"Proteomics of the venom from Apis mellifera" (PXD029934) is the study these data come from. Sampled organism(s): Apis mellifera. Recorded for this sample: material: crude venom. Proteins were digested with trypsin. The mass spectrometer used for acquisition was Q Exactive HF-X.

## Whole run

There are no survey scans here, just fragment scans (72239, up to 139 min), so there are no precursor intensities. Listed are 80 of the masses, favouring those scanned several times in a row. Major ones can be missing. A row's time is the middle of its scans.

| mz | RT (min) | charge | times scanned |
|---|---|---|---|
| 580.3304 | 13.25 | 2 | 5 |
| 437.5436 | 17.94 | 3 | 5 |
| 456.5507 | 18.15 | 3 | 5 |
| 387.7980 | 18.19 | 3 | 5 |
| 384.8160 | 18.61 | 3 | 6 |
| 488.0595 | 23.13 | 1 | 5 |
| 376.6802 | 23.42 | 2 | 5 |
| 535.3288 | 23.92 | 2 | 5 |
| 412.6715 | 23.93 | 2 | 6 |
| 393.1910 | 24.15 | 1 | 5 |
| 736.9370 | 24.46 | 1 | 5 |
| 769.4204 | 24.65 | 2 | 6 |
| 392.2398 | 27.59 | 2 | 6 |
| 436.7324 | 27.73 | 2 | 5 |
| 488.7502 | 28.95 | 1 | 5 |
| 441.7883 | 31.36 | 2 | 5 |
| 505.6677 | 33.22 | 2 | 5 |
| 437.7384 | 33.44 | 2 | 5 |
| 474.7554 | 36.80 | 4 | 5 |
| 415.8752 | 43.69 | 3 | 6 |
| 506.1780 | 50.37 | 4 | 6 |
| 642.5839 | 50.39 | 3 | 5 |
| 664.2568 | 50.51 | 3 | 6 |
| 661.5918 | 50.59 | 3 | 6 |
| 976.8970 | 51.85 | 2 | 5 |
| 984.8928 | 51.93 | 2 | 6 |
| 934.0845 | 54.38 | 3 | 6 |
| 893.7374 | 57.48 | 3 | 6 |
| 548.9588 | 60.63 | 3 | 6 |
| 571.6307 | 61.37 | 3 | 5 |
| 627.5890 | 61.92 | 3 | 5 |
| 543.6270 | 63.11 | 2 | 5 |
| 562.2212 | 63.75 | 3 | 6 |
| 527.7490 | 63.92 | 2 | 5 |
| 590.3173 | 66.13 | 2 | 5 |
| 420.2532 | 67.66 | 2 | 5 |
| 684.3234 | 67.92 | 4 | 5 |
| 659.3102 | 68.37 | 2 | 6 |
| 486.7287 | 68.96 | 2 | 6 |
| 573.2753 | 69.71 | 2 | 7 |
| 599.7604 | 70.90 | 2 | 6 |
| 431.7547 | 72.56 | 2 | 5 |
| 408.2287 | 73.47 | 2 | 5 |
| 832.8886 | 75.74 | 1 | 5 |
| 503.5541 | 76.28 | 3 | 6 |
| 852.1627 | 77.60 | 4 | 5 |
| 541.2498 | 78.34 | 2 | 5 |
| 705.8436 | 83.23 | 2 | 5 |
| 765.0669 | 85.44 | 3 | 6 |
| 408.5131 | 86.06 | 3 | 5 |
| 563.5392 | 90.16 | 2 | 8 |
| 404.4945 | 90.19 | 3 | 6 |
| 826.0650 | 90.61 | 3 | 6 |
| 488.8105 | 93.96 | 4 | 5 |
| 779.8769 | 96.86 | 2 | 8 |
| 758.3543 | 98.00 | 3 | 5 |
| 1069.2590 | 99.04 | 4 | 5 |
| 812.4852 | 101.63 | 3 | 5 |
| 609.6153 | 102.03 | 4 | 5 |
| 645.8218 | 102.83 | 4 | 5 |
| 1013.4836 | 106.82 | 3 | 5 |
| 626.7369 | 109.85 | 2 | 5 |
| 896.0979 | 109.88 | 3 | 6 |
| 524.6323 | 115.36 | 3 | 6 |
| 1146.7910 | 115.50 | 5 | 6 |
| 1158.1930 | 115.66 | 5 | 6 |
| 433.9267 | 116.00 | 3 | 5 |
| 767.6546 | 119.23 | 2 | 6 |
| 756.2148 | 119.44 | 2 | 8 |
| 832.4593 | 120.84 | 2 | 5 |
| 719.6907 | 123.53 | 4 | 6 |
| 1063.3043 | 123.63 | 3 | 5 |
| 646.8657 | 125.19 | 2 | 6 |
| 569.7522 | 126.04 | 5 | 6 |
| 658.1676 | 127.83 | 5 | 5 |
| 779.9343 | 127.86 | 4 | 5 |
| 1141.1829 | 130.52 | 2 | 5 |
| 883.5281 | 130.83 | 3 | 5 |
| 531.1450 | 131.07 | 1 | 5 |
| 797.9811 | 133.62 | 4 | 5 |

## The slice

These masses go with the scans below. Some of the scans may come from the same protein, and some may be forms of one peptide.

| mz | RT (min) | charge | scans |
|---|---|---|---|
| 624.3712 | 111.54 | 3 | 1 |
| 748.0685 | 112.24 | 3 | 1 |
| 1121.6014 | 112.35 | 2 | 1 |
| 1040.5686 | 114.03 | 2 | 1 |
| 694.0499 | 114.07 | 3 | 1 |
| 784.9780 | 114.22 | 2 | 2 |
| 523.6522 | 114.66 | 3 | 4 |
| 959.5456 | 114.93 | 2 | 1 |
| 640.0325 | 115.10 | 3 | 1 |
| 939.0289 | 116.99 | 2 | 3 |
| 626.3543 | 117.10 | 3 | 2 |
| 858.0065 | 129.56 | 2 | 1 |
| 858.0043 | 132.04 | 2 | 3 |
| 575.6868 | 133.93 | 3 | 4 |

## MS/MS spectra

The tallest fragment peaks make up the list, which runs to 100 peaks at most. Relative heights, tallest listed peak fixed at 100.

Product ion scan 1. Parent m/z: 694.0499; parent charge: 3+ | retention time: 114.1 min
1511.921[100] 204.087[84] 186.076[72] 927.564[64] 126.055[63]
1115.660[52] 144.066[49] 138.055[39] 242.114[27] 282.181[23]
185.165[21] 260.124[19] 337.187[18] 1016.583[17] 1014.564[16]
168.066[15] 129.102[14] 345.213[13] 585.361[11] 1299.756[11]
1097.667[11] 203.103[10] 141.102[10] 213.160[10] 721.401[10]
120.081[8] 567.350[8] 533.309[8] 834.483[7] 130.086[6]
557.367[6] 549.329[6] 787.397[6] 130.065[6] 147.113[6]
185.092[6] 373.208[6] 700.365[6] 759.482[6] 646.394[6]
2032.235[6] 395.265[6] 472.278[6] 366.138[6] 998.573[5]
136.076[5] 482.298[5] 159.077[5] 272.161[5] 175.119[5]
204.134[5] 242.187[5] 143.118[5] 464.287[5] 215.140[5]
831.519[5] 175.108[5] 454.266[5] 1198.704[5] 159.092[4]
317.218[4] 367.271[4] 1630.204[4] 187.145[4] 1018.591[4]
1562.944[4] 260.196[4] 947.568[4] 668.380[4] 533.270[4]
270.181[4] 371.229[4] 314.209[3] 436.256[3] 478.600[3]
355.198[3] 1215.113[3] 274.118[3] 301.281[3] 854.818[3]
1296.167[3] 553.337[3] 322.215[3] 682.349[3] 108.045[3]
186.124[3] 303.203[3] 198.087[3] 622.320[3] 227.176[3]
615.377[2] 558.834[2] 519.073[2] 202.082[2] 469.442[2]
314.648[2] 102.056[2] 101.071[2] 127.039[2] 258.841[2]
First choice: VLTTGLPALISWIK plus O-linked sugar of composition HexNAc2Hex1 (+568.212 Da), site not determined - 0.90
Source protein: Melittin (MELT, P01501)
Peak identities: 129.102 is y1-H2O; 130.086 is y1-NH3; 138.055 is HexNAc fragment; 144.066 is HexNAc fragment; 147.113 is y1; 159.077 is internal TG; 159.092 is immonium W; 168.066 is HexNAc-2H2O; 175.108 is internal TT-CO; 185.092 is internal TT-H2O; 185.165 is a2; 186.076 is HexNAc-H2O; 187.145 is internal LT-CO; 203.103 is internal TT; 204.087 is HexNAc; 213.160 is b2; 215.140 is internal LT; 227.176 is internal LI; 242.114 is internal TTG-H2O; 242.187 is y2-H2O; 260.124 is internal TTG; 260.196 is y2; 272.161 is internal TGL; 274.118 is internal SW; 282.181 is internal LPA; 314.209 is b3; 366.138 is HexHexNAc; 373.208 is internal LTTG; 395.265 is internal LPAL; 454.266 is b5-H2O; 464.287 is y8^2; 472.278 is b5; 482.298 is internal PALIS; 533.309 is y4; 549.329 is y10^2; 557.367 is a6; 567.350 is b6-H2O; 585.361 is b6; 646.394 is y5; 668.380 is internal PALISW; 759.482 is y6; 927.564 is y8; 1097.667 is y10; 1198.704 is y11; 1299.756 is y12; 1511.921 is Y0

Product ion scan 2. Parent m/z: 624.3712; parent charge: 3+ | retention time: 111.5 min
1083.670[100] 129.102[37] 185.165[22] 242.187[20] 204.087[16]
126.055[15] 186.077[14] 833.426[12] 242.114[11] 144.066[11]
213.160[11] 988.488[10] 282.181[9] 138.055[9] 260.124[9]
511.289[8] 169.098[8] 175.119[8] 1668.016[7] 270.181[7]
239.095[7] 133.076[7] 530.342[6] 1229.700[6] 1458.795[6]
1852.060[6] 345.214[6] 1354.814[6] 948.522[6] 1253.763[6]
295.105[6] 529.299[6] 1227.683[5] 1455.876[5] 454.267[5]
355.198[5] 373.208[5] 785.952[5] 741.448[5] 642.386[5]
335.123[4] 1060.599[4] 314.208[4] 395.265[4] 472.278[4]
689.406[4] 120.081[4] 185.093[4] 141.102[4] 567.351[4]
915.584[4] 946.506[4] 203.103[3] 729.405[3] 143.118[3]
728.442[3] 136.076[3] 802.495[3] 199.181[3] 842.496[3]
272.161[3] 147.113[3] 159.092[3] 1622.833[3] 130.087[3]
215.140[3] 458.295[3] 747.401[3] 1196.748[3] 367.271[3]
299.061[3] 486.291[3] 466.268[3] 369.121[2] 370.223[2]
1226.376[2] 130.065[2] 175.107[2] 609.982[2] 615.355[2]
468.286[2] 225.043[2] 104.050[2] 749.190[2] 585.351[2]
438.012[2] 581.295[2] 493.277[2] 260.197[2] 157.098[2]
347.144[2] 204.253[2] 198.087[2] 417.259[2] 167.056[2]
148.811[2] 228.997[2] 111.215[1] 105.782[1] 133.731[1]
First choice: VLTTGLPALISWIKR and O-linked sugar of composition HexNAc1 (+203.079 Da), position not fixed by the fragments - 0.90
Source protein: Melittin (MELT, P01501)
Peak identities: 138.055 is HexNAc fragment; 141.102 is internal PA-CO; 144.066 is HexNAc fragment; 159.092 is immonium W; 169.098 is internal PA; 175.107 is internal TT-CO; 175.119 is y1; 185.093 is internal TT-H2O; 185.165 is a2; 186.077 is HexNAc-H2O; 203.103 is internal TT; 204.087 is HexNAc; 213.160 is b2; 215.140 is internal LT; 242.114 is internal TTG-H2O; 242.187 is internal IK; 260.124 is internal TTG; 272.161 is internal TGL; 282.181 is internal LPA; 314.208 is b3; 345.214 is y5^2; 373.208 is internal LTTG; 395.265 is internal LPAL; 454.267 is b5-H2O; 458.295 is y7^2; 472.278 is b5; 567.351 is b6-H2O; 585.351 is b6; 689.406 is y5; 728.442 is y13^2; 802.495 is y6; 915.584 is y7; 1083.670 is y9; 1196.748 is y10; 1253.763 is y11; 1354.814 is y12; 1455.876 is y13; 1668.016 is Y0

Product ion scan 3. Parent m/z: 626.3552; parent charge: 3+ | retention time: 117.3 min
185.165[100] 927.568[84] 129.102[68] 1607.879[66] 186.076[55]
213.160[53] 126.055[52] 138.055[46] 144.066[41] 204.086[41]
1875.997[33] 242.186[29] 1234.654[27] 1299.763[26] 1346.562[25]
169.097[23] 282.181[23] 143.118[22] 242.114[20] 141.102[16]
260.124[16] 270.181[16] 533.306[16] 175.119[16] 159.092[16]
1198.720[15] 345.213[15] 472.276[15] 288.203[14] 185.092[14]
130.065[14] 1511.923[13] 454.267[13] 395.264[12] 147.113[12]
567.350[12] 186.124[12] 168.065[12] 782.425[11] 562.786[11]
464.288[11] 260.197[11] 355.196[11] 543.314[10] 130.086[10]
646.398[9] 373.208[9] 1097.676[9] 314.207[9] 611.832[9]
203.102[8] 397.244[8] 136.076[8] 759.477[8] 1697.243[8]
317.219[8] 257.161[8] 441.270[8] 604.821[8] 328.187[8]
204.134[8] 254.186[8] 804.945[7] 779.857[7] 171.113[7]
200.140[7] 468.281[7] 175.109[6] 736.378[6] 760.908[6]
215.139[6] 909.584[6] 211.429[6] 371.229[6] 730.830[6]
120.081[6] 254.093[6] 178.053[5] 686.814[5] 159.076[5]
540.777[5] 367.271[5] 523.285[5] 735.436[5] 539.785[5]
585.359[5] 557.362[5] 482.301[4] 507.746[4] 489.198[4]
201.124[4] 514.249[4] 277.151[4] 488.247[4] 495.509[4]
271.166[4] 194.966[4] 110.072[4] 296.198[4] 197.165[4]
First choice: VLTTGLPALISWIK plus O-linked sugar of composition HexNAc1Hex1 (+365.132 Da), site not determined - 0.90
Source protein: Melittin (MELT, P01501)
Peak identities: 129.102 is y1-H2O; 130.086 is y1-NH3; 138.055 is HexNAc fragment; 141.102 is internal PA-CO; 143.118 is internal GL-CO; 144.066 is HexNAc fragment; 147.113 is y1; 159.076 is internal TG; 159.092 is immonium W; 168.065 is HexNAc-2H2O; 169.097 is internal PA; 171.113 is internal GL; 175.109 is internal TT-CO; 185.092 is internal TT-H2O; 185.165 is a2; 186.076 is HexNAc-H2O; 201.124 is internal IS; 203.102 is internal TT; 204.086 is HexNAc; 213.160 is b2; 215.139 is internal LT; 242.114 is internal TTG-H2O; 242.186 is y2-H2O; 260.124 is internal TTG; 260.197 is y2; 282.181 is internal LPA; 296.198 is b3-H2O; 314.207 is b3; 373.208 is internal LTTG; 395.264 is internal LPAL; 397.244 is b4-H2O; 454.267 is b5-H2O; 464.288 is y8^2; 472.276 is b5; 533.306 is y4; 557.362 is a6; 567.350 is b6-H2O; 585.359 is b6; 646.398 is y5; 735.436 is b8-H2O; 759.477 is y6; 927.568 is y8; 1097.676 is y10; 1198.720 is y11; 1299.763 is y12; 1511.923 is Y0

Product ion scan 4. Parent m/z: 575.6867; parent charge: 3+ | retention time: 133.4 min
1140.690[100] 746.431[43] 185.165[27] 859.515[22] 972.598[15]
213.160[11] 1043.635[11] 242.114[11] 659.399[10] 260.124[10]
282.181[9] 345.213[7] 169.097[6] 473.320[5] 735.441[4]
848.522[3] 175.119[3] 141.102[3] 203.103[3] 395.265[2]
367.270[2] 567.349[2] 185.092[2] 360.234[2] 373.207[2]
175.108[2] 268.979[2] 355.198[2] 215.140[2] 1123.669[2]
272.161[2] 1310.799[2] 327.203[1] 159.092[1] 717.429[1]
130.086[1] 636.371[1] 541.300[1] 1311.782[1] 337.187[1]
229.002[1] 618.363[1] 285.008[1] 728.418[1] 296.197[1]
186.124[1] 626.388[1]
First choice: VLTTGLPALISWIK(cam)R - 0.90
Source protein: Melittin (MELT, P01501)
Peak identities: 141.102 is internal PA-CO; 159.092 is immonium W; 169.097 is internal PA; 175.108 is internal TT-CO; 175.119 is y1; 185.092 is internal TT-H2O; 185.165 is a2; 203.103 is internal TT; 213.160 is b2; 215.140 is internal LT; 242.114 is internal TTG-H2O; 260.124 is internal TTG; 272.161 is internal TGL; 282.181 is internal LPA; 296.197 is b3-H2O; 360.234 is y2; 373.207 is internal LTTG; 395.265 is internal LPAL; 473.320 is y3; 567.349 is b6-H2O; 659.399 is y4; 728.418 is y5-H2O; 735.441 is b8-H2O; 746.431 is y5; 848.522 is b9-H2O; 859.515 is y6; 972.598 is y7; 1043.635 is y8; 1123.669 is y9-NH3; 1140.690 is y9; 1310.799 is y11

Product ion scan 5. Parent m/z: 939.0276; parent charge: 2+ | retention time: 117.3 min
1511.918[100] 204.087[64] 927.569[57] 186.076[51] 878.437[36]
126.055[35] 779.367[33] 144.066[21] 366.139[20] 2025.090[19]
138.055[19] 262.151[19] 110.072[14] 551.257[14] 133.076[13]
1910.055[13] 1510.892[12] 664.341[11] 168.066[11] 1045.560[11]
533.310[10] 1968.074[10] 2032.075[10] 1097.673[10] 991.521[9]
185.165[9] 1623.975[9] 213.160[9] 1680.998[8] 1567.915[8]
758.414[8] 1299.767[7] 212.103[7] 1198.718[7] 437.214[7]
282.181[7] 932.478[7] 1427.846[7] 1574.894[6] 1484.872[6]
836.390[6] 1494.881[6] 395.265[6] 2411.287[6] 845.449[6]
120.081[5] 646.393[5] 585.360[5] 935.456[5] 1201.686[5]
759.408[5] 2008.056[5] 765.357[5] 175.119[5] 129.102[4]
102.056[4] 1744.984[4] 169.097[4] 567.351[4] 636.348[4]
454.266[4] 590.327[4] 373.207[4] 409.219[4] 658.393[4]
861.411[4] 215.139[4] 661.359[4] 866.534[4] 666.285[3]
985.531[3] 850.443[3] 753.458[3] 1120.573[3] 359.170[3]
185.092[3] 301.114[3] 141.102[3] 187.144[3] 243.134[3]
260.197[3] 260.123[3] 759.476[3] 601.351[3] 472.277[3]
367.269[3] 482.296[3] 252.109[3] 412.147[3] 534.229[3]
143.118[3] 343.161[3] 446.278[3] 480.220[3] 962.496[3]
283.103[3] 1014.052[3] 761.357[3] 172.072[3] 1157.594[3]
First choice: VLTTGLPALISWIK, carrying O-linked sugar of composition HexNAc1Hex1 (+365.132 Da) at an undetermined site - 0.90
Source protein: Melittin (MELT, P01501)
Peak identities: 129.102 is y1-H2O; 138.055 is HexNAc fragment; 141.102 is internal PA-CO; 144.066 is HexNAc fragment; 168.066 is HexNAc-2H2O; 169.097 is internal PA; 185.165 is a2; 186.076 is HexNAc-H2O; 187.144 is internal LT-CO; 204.087 is HexNAc; 213.160 is b2; 215.139 is internal LT; 260.123 is internal TTG; 260.197 is y2; 282.181 is internal LPA; 366.139 is HexHexNAc; 373.207 is internal LTTG; 395.265 is internal LPAL; 446.278 is y3; 454.266 is b5-H2O; 472.277 is b5; 482.296 is internal PALIS; 533.310 is y4; 567.351 is b6-H2O; 585.360 is b6; 646.393 is y5; 753.458 is b8; 759.476 is y6; 866.534 is b9; 927.569 is y8; 1097.673 is y10; 1198.718 is y11; 1299.767 is y12; 1511.918 is Y0

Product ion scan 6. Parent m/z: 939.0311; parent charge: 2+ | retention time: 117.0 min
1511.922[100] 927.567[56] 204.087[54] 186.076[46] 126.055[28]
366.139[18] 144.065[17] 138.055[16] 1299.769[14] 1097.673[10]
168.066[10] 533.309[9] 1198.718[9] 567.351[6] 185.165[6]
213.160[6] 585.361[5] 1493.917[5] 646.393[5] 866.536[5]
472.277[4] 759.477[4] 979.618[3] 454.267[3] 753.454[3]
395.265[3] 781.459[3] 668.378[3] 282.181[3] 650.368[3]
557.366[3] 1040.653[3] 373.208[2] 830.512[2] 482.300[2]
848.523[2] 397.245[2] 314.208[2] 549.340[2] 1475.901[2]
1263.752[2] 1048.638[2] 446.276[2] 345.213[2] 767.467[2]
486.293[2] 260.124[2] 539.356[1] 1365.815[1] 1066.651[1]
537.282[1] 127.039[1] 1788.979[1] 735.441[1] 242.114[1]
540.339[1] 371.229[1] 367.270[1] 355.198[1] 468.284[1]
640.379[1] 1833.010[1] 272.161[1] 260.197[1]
First choice: VLTTGLPALISWIK plus O-linked sugar of composition HexNAc1Hex1 (+365.132 Da), site not determined - 0.90
Source protein: Melittin (MELT, P01501)
Peak identities: 138.055 is HexNAc fragment; 144.065 is HexNAc fragment; 168.066 is HexNAc-2H2O; 185.165 is a2; 186.076 is HexNAc-H2O; 204.087 is HexNAc; 213.160 is b2; 242.114 is internal TTG-H2O; 260.124 is internal TTG; 260.197 is y2; 272.161 is internal TGL; 282.181 is internal LPA; 314.208 is b3; 366.139 is HexHexNAc; 373.208 is internal LTTG; 395.265 is internal LPAL; 397.245 is b4-H2O; 446.276 is y3; 454.267 is b5-H2O; 472.277 is b5; 482.300 is internal PALIS; 533.309 is y4; 540.339 is y10-H2O^2; 549.340 is y10^2; 557.366 is a6; 567.351 is b6-H2O; 585.361 is b6; 646.393 is y5; 668.378 is internal PALISW; 735.441 is b8-H2O; 753.454 is b8; 759.477 is y6; 830.512 is y7; 848.523 is b9-H2O; 866.536 is b9; 927.567 is y8; 979.618 is b10; 1040.653 is y9; 1048.638 is b11-H2O; 1066.651 is b11; 1097.673 is y10; 1198.718 is y11; 1299.769 is y12; 1365.815 is b13; 1511.922 is Y0

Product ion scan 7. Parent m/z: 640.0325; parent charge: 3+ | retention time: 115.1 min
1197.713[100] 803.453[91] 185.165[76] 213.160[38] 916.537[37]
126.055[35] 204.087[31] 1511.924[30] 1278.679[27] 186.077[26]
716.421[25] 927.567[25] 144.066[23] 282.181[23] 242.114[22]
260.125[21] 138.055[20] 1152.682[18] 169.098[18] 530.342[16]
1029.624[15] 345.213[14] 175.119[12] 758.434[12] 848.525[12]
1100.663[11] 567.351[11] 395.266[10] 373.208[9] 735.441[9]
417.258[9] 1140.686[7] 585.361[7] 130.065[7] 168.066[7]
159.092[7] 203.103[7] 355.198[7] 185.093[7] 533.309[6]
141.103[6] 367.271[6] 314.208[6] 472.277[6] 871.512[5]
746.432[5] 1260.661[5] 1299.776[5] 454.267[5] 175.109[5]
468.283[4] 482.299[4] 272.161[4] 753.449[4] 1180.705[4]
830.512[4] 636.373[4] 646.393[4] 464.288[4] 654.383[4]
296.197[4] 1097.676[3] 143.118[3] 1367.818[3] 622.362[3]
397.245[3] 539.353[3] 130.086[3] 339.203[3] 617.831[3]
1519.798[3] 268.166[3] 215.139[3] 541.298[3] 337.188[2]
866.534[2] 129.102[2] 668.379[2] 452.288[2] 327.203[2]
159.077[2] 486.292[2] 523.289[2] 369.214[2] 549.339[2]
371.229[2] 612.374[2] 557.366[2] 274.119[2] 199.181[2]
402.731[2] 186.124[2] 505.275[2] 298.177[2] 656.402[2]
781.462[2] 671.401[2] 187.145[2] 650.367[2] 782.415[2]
First choice: VLTTGLPALISWIK and O-linked sugar of composition HexNAc2 (+406.159 Da), position not fixed by the fragments - 0.90
Source protein: Melittin (MELT, P01501)
Peak identities: 129.102 is y1-H2O; 130.086 is y1-NH3; 138.055 is HexNAc fragment; 144.066 is HexNAc fragment; 159.092 is immonium W; 168.066 is HexNAc-2H2O; 185.165 is a2; 186.077 is HexNAc-H2O; 204.087 is HexNAc; 213.160 is b2; 242.114 is internal TTG-H2O; 260.125 is internal TTG; 268.166 is internal GLP; 272.161 is internal TGL; 282.181 is internal LPA; 296.197 is b3-H2O; 314.208 is b3; 339.203 is internal GLPA; 369.214 is internal TGLP; 373.208 is internal LTTG; 395.266 is internal LPAL; 397.245 is b4-H2O; 454.267 is b5-H2O; 464.288 is y8^2; 472.277 is b5; 482.299 is internal PALIS; 533.309 is y4; 549.339 is y10^2; 557.366 is a6; 567.351 is b6-H2O; 585.361 is b6; 646.393 is y5; 668.379 is internal PALISW; 735.441 is b8-H2O; 753.449 is b8; 830.512 is y7; 848.525 is b9-H2O; 866.534 is b9; 927.567 is y8; 1097.676 is y10; 1180.705 is y11-H2O; 1299.776 is y12; 1511.924 is Y0

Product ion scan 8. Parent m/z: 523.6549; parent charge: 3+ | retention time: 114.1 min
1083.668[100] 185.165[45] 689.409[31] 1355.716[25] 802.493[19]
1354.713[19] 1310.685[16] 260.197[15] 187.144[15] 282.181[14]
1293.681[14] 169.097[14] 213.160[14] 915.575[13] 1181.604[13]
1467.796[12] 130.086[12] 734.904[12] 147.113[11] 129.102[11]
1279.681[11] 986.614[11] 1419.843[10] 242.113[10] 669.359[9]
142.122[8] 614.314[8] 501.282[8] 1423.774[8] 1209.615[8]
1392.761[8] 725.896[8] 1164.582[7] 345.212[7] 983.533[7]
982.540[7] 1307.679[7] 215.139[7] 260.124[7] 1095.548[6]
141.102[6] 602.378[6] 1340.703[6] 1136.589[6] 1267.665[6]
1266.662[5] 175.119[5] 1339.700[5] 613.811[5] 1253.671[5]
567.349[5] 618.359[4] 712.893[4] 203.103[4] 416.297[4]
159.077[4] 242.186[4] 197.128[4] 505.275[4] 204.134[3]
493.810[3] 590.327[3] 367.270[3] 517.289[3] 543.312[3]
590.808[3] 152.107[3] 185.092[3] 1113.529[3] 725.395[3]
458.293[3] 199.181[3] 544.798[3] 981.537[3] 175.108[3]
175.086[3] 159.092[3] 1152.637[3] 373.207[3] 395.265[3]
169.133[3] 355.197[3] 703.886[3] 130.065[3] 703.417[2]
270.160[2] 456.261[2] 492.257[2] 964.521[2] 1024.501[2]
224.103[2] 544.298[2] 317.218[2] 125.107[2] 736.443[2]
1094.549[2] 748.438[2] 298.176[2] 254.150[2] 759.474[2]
First choice: LTTGLPALISWIKR - 0.99
Source protein: Melittin (MELT, P01501)
Peak identities: 159.092 is immonium W; 175.119 is y1; 187.144 is a2; 197.128 is b2-H2O; 215.139 is b2; 242.113 is internal TTG-H2O; 260.124 is internal TTG; 282.181 is internal LPA; 298.176 is b3-H2O; 345.212 is y5^2; 355.197 is b4-H2O; 373.207 is b4; 395.265 is internal LPAL; 416.297 is y3; 458.293 is y7^2; 493.810 is y8^2; 602.378 is y4; 689.409 is y5; 802.493 is y6; 915.575 is y7; 986.614 is y8; 1083.668 is y9

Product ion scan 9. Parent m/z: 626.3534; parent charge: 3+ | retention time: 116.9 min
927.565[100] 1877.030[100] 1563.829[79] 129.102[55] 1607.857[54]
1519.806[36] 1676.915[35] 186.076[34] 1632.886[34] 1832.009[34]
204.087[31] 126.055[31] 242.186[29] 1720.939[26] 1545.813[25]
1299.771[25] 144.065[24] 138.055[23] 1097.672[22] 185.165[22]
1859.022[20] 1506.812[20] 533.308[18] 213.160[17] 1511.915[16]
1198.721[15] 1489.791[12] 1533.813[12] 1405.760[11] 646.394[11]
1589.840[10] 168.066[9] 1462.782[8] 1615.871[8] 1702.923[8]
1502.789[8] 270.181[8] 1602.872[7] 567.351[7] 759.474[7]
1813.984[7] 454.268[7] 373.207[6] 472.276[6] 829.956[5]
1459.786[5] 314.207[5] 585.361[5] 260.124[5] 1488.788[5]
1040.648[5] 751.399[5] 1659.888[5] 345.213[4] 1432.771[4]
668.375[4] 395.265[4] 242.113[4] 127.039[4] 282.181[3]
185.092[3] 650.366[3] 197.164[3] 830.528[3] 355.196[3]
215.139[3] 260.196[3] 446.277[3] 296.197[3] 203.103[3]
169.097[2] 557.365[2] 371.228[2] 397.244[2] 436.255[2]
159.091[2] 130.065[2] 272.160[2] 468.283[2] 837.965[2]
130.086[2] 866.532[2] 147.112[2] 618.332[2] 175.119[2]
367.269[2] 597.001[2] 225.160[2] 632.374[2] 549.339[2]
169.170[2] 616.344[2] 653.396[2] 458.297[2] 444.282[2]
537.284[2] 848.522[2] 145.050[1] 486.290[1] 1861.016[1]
First choice: VLTTGLPALISWIK, carrying O-linked sugar of composition HexNAc1Hex1 (+365.132 Da) at an undetermined site - 0.90
Source protein: Melittin (MELT, P01501)
Peak identities: 129.102 is y1-H2O; 130.086 is y1-NH3; 138.055 is HexNAc fragment; 144.065 is HexNAc fragment; 147.112 is y1; 159.091 is immonium W; 168.066 is HexNAc-2H2O; 185.165 is a2; 186.076 is HexNAc-H2O; 204.087 is HexNAc; 213.160 is b2; 242.113 is internal TTG-H2O; 242.186 is y2-H2O; 260.124 is internal TTG; 260.196 is y2; 272.160 is internal TGL; 282.181 is internal LPA; 296.197 is b3-H2O; 314.207 is b3; 373.207 is internal LTTG; 395.265 is internal LPAL; 397.244 is b4-H2O; 444.282 is a5; 446.277 is y3; 454.268 is b5-H2O; 472.276 is b5; 533.308 is y4; 549.339 is y10^2; 557.365 is a6; 567.351 is b6-H2O; 585.361 is b6; 646.394 is y5; 668.375 is internal PALISW; 759.474 is y6; 848.522 is b9-H2O; 866.532 is b9; 927.565 is y8; 1040.648 is y9; 1097.672 is y10; 1198.721 is y11; 1299.771 is y12; 1511.915 is Y0

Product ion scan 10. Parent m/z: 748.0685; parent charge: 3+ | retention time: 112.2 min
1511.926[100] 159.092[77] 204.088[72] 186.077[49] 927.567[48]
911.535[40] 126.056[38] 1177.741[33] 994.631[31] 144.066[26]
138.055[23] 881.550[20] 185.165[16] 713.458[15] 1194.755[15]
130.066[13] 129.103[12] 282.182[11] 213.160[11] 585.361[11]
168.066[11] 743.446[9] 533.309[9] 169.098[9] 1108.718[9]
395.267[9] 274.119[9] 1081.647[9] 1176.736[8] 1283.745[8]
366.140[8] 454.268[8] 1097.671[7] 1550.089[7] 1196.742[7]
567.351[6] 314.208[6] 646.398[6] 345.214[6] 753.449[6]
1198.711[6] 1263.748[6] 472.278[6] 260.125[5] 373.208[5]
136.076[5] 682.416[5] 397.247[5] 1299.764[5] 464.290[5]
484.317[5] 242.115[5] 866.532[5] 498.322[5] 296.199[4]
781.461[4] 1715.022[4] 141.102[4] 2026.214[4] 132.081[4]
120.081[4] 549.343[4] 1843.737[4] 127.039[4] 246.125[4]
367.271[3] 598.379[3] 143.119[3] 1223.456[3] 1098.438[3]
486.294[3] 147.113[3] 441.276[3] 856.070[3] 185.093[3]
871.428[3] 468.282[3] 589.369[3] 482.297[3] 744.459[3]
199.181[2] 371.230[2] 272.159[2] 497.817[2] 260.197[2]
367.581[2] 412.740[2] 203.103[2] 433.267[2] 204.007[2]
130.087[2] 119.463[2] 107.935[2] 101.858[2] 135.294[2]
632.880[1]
First choice: VLTTGLPALISWIK plus O-linked sugar of composition HexNAc2Hex2 (+730.264 Da), site not determined - 0.90
Source protein: Melittin (MELT, P01501)
Peak identities: 129.103 is y1-H2O; 130.087 is y1-NH3; 138.055 is HexNAc fragment; 141.102 is internal PA-CO; 144.066 is HexNAc fragment; 147.113 is y1; 159.092 is immonium W; 168.066 is HexNAc-2H2O; 169.098 is internal PA; 185.093 is internal TT-H2O; 185.165 is a2; 186.077 is HexNAc-H2O; 203.103 is internal TT; 204.088 is HexNAc; 213.160 is b2; 242.115 is internal TTG-H2O; 246.125 is internal SW-CO; 260.125 is internal TTG; 260.197 is y2; 272.159 is internal TGL; 274.119 is internal SW; 282.182 is internal LPA; 296.199 is b3-H2O; 314.208 is b3; 366.140 is HexHexNAc; 373.208 is internal LTTG; 395.267 is internal LPAL; 397.247 is b4-H2O; 454.268 is b5-H2O; 464.290 is y8^2; 472.278 is b5; 482.297 is internal PALIS; 533.309 is y4; 549.343 is y10^2; 567.351 is b6-H2O; 585.361 is b6; 646.398 is y5; 682.416 is b7; 753.449 is b8; 866.532 is b9; 927.567 is y8; 1097.671 is y10; 1198.711 is y11; 1299.764 is y12; 1511.926 is Y0

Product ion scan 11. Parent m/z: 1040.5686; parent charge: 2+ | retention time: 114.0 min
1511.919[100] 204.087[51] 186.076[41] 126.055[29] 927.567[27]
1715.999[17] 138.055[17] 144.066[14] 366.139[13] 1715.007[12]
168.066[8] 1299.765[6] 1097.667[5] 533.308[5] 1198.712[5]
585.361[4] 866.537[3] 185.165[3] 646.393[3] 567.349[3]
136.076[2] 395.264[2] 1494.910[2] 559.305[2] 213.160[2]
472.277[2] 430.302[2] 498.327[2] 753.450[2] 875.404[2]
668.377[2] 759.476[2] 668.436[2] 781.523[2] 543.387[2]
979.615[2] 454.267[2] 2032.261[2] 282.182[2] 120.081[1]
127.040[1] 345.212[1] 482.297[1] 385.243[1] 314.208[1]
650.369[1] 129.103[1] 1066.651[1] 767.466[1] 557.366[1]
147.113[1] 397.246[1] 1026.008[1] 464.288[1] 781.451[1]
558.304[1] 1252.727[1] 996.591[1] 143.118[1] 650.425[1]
First choice: VLTTGLPALISWIK + O-linked sugar of composition HexNAc2Hex1 (+568.212 Da) (site open) - 0.90
Source protein: Melittin (MELT, P01501)
Peak identities: 129.103 is y1-H2O; 138.055 is HexNAc fragment; 144.066 is HexNAc fragment; 147.113 is y1; 168.066 is HexNAc-2H2O; 185.165 is a2; 186.076 is HexNAc-H2O; 204.087 is HexNAc; 213.160 is b2; 282.182 is internal LPA; 314.208 is b3; 366.139 is HexHexNAc; 385.243 is internal ALIS; 395.264 is internal LPAL; 397.246 is b4-H2O; 454.267 is b5-H2O; 464.288 is y8^2; 472.277 is b5; 482.297 is internal PALIS; 533.308 is y4; 557.366 is a6; 567.349 is b6-H2O; 585.361 is b6; 646.393 is y5; 668.377 is internal PALISW; 753.450 is b8; 759.476 is y6; 866.537 is b9; 927.567 is y8; 979.615 is b10; 1066.651 is b11; 1097.667 is y10; 1198.712 is y11; 1252.727 is b12; 1299.765 is y12; 1511.919 is Y0; 1715.007 is Y1; 1715.999 is Y1 iso1

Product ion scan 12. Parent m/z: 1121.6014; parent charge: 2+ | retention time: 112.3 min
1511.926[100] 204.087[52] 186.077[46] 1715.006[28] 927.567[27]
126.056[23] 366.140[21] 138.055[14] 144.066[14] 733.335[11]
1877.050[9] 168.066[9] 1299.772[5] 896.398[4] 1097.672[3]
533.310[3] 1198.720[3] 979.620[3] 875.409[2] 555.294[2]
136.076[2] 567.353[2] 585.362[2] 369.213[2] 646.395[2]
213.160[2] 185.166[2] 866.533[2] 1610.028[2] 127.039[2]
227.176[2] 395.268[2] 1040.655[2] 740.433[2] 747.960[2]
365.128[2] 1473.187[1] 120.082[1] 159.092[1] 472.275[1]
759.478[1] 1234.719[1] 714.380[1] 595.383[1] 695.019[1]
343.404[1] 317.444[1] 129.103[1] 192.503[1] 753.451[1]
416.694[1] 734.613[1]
First choice: VLTTGLPALISWIK, carrying O-linked sugar of composition HexNAc2Hex2 (+730.264 Da) at an undetermined site - 0.90
Source protein: Melittin (MELT, P01501)
Peak identities: 129.103 is y1-H2O; 138.055 is HexNAc fragment; 144.066 is HexNAc fragment; 159.092 is immonium W; 168.066 is HexNAc-2H2O; 185.166 is a2; 186.077 is HexNAc-H2O; 204.087 is HexNAc; 213.160 is b2; 227.176 is internal LI; 366.140 is HexHexNAc; 369.213 is internal TGLP; 395.268 is internal LPAL; 472.275 is b5; 533.310 is y4; 567.353 is b6-H2O; 585.362 is b6; 646.395 is y5; 753.451 is b8; 759.478 is y6; 866.533 is b9; 927.567 is y8; 979.620 is b10; 1040.655 is y9; 1097.672 is y10; 1198.720 is y11; 1234.719 is b12-H2O; 1299.772 is y12; 1511.926 is Y0; 1715.006 is Y1

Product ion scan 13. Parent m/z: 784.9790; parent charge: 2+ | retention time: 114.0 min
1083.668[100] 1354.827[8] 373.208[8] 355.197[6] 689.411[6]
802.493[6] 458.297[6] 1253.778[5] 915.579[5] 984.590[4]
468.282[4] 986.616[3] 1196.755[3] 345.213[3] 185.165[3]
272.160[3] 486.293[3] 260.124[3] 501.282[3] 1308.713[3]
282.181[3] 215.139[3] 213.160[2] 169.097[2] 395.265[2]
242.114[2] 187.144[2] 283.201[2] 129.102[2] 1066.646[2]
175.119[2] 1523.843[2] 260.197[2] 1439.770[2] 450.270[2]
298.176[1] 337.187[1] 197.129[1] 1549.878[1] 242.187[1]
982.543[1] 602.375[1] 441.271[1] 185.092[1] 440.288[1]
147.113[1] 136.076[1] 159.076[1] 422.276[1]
The same neutral mass as scan 8, at another charge and at about the same time. Shared peaks include scan 8's y1, y4, y5, y6, y7, y7^2, y8 and y9.
First choice: LTTGLPALISWIKR - 0.99
Source protein: Melittin (MELT, P01501)
Peak identities: 159.076 is internal TG; 169.097 is internal PA; 175.119 is y1; 187.144 is a2; 197.129 is b2-H2O; 215.139 is b2; 242.114 is internal TTG-H2O; 242.187 is internal IK; 260.124 is internal TTG; 272.160 is internal TGL; 282.181 is internal LPA; 298.176 is b3-H2O; 345.213 is a4; 355.197 is b4-H2O; 373.208 is b4; 395.265 is internal LPAL; 458.297 is y7^2; 468.282 is b5-H2O; 486.293 is b5; 602.375 is y4; 689.411 is y5; 802.493 is y6; 915.579 is y7; 986.616 is y8; 1066.646 is y9-NH3; 1083.668 is y9; 1196.755 is y10; 1253.778 is y11; 1354.827 is y12

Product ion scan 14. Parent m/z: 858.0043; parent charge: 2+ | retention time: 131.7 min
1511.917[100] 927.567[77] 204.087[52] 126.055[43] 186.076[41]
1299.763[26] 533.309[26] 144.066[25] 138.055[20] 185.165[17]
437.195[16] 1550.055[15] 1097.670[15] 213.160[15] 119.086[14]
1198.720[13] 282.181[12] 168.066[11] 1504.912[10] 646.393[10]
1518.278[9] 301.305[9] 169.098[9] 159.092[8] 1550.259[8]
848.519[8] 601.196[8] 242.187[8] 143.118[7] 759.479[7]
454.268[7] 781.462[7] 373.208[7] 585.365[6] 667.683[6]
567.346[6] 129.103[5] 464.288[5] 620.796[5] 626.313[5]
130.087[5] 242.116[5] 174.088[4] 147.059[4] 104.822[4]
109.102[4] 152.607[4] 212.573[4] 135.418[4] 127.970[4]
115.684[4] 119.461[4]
First choice: VLTTGLPALISWIK + O-linked sugar of composition HexNAc1 (+203.079 Da) (site open) - 0.90
Source protein: Melittin (MELT, P01501)
Peak identities: 129.103 is y1-H2O; 130.087 is y1-NH3; 138.055 is HexNAc fragment; 144.066 is HexNAc fragment; 159.092 is immonium W; 168.066 is HexNAc-2H2O; 169.098 is internal PA; 185.165 is a2; 186.076 is HexNAc-H2O; 204.087 is HexNAc; 213.160 is b2; 242.187 is y2-H2O; 282.181 is internal LPA; 373.208 is internal LTTG; 454.268 is b5-H2O; 464.288 is y8^2; 533.309 is y4; 567.346 is b6-H2O; 585.365 is b6; 646.393 is y5; 759.479 is y6; 848.519 is b9-H2O; 927.567 is y8; 1097.670 is y10; 1198.720 is y11; 1299.763 is y12; 1511.917 is Y0

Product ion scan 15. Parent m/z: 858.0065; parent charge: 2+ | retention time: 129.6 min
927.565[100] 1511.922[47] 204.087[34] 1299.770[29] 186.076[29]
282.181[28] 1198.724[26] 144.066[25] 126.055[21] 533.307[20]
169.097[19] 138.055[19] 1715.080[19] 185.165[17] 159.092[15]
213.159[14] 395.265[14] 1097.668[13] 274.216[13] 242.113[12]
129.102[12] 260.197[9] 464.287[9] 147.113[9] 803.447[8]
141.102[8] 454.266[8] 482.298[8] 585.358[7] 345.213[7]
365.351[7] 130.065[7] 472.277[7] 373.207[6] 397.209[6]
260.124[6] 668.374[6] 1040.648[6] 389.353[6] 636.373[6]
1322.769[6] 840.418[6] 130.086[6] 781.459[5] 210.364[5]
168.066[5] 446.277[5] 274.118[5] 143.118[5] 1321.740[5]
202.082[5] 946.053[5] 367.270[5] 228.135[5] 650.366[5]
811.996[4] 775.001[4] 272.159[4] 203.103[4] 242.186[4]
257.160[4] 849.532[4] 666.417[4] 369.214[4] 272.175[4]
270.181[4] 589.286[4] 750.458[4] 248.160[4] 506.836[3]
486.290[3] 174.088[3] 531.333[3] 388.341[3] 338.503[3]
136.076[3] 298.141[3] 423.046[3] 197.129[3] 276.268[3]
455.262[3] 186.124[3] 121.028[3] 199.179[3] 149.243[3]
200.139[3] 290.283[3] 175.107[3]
First choice: VLTTGLPALISWIK plus O-linked sugar of composition HexNAc1 (+203.079 Da), site not determined - 0.90
Source protein: Melittin (MELT, P01501)
Peak identities: 129.102 is y1-H2O; 130.086 is y1-NH3; 138.055 is HexNAc fragment; 141.102 is internal PA-CO; 144.066 is HexNAc fragment; 147.113 is y1; 159.092 is immonium W; 168.066 is HexNAc-2H2O; 169.097 is internal PA; 175.107 is internal TT-CO; 185.165 is a2; 186.076 is HexNAc-H2O; 203.103 is internal TT; 204.087 is HexNAc; 213.159 is b2; 242.113 is internal TTG-H2O; 242.186 is y2-H2O; 260.124 is internal TTG; 260.197 is y2; 272.159 is internal TGL; 274.118 is internal SW; 282.181 is internal LPA; 369.214 is internal TGLP; 373.207 is internal LTTG; 395.265 is internal LPAL; 446.277 is y3; 454.266 is b5-H2O; 464.287 is y8^2; 472.277 is b5; 482.298 is internal PALIS; 533.307 is y4; 585.358 is b6; 668.374 is internal PALISW; 927.565 is y8; 1040.648 is y9; 1097.668 is y10; 1198.724 is y11; 1299.770 is y12; 1511.922 is Y0

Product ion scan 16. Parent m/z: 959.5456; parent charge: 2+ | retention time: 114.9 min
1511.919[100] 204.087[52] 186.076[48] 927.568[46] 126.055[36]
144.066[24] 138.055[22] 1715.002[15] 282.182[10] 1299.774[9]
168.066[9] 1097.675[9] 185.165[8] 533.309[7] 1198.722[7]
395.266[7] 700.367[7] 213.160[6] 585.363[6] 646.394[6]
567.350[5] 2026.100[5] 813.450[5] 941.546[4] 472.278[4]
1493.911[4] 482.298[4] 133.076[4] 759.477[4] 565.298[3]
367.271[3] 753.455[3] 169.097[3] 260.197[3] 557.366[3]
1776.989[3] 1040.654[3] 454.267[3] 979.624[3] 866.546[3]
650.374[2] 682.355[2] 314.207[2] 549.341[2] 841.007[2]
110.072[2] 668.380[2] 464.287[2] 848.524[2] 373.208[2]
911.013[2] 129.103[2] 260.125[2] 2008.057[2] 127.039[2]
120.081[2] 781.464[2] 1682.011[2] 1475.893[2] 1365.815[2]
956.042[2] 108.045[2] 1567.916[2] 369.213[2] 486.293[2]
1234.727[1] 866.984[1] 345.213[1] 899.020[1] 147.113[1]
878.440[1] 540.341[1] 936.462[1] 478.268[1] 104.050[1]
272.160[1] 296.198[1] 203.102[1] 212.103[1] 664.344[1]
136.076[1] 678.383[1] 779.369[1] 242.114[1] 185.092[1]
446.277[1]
First choice: VLTTGLPALISWIK with O-linked sugar of composition HexNAc2 (+406.159 Da); the site is not settled - 0.90
Source protein: Melittin (MELT, P01501)
Peak identities: 129.103 is y1-H2O; 138.055 is HexNAc fragment; 144.066 is HexNAc fragment; 147.113 is y1; 168.066 is HexNAc-2H2O; 169.097 is internal PA; 185.092 is internal TT-H2O; 185.165 is a2; 186.076 is HexNAc-H2O; 203.102 is internal TT; 204.087 is HexNAc; 213.160 is b2; 242.114 is internal TTG-H2O; 260.125 is internal TTG; 260.197 is y2; 272.160 is internal TGL; 282.182 is internal LPA; 296.198 is b3-H2O; 314.207 is b3; 369.213 is internal TGLP; 373.208 is internal LTTG; 395.266 is internal LPAL; 446.277 is y3; 454.267 is b5-H2O; 464.287 is y8^2; 472.278 is b5; 482.298 is internal PALIS; 533.309 is y4; 540.341 is y10-H2O^2; 549.341 is y10^2; 557.366 is a6; 567.350 is b6-H2O; 585.363 is b6; 646.394 is y5; 668.380 is internal PALISW; 753.455 is b8; 759.477 is y6; 848.524 is b9-H2O; 927.568 is y8; 979.624 is b10; 1040.654 is y9; 1097.675 is y10; 1198.722 is y11; 1234.727 is b12-H2O; 1299.774 is y12; 1365.815 is b13; 1511.919 is Y0; 1715.002 is Y1

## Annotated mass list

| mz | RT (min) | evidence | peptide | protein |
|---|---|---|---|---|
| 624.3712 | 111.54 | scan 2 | VLTTGLPALISWIKR with O-linked sugar of composition HexNAc1 (+203.079 Da); the site is not settled | MELT |
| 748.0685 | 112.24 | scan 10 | VLTTGLPALISWIK plus O-linked sugar of composition HexNAc2Hex2 (+730.264 Da), site not determined | MELT |
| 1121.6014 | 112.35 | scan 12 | VLTTGLPALISWIK plus O-linked sugar of composition HexNAc2Hex2 (+730.264 Da), site not determined | MELT |
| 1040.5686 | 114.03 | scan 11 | VLTTGLPALISWIK with O-linked sugar of composition HexNAc2Hex1 (+568.212 Da); the site is not settled | MELT |
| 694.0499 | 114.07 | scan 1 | VLTTGLPALISWIK with O-linked sugar of composition HexNAc2Hex1 (+568.212 Da) (unlocalised) | MELT |
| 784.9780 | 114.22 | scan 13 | LTTGLPALISWIKR | MELT |
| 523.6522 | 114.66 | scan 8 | LTTGLPALISWIKR | MELT |
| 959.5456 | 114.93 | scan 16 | VLTTGLPALISWIK and O-linked sugar of composition HexNAc2 (+406.159 Da), position not fixed by the fragments | MELT |
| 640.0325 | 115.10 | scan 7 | VLTTGLPALISWIK, carrying O-linked sugar of composition HexNAc2 (+406.159 Da) at an undetermined site | MELT |
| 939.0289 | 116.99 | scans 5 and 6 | VLTTGLPALISWIK and O-linked sugar of composition HexNAc1Hex1 (+365.132 Da), position not fixed by the fragments | MELT |
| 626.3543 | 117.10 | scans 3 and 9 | VLTTGLPALISWIK and O-linked sugar of composition HexNAc1Hex1 (+365.132 Da), position not fixed by the fragments | MELT |
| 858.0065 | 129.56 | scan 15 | VLTTGLPALISWIK with O-linked sugar of composition HexNAc1 (+203.079 Da); the site is not settled | MELT |
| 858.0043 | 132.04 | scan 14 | VLTTGLPALISWIK plus O-linked sugar of composition HexNAc1 (+203.079 Da), site not determined | MELT |
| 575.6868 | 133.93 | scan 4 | VLTTGLPALISWIK(cam)R | MELT |

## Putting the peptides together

- Scans 1, 2, 3, 4, 5, 6, 7, 8, 9, 10, 11, 12, 13, 14, 15 and 16: 3 peptides of Melittin (MELT, P01501). These scans cover residues 51-65 of its 70 residues.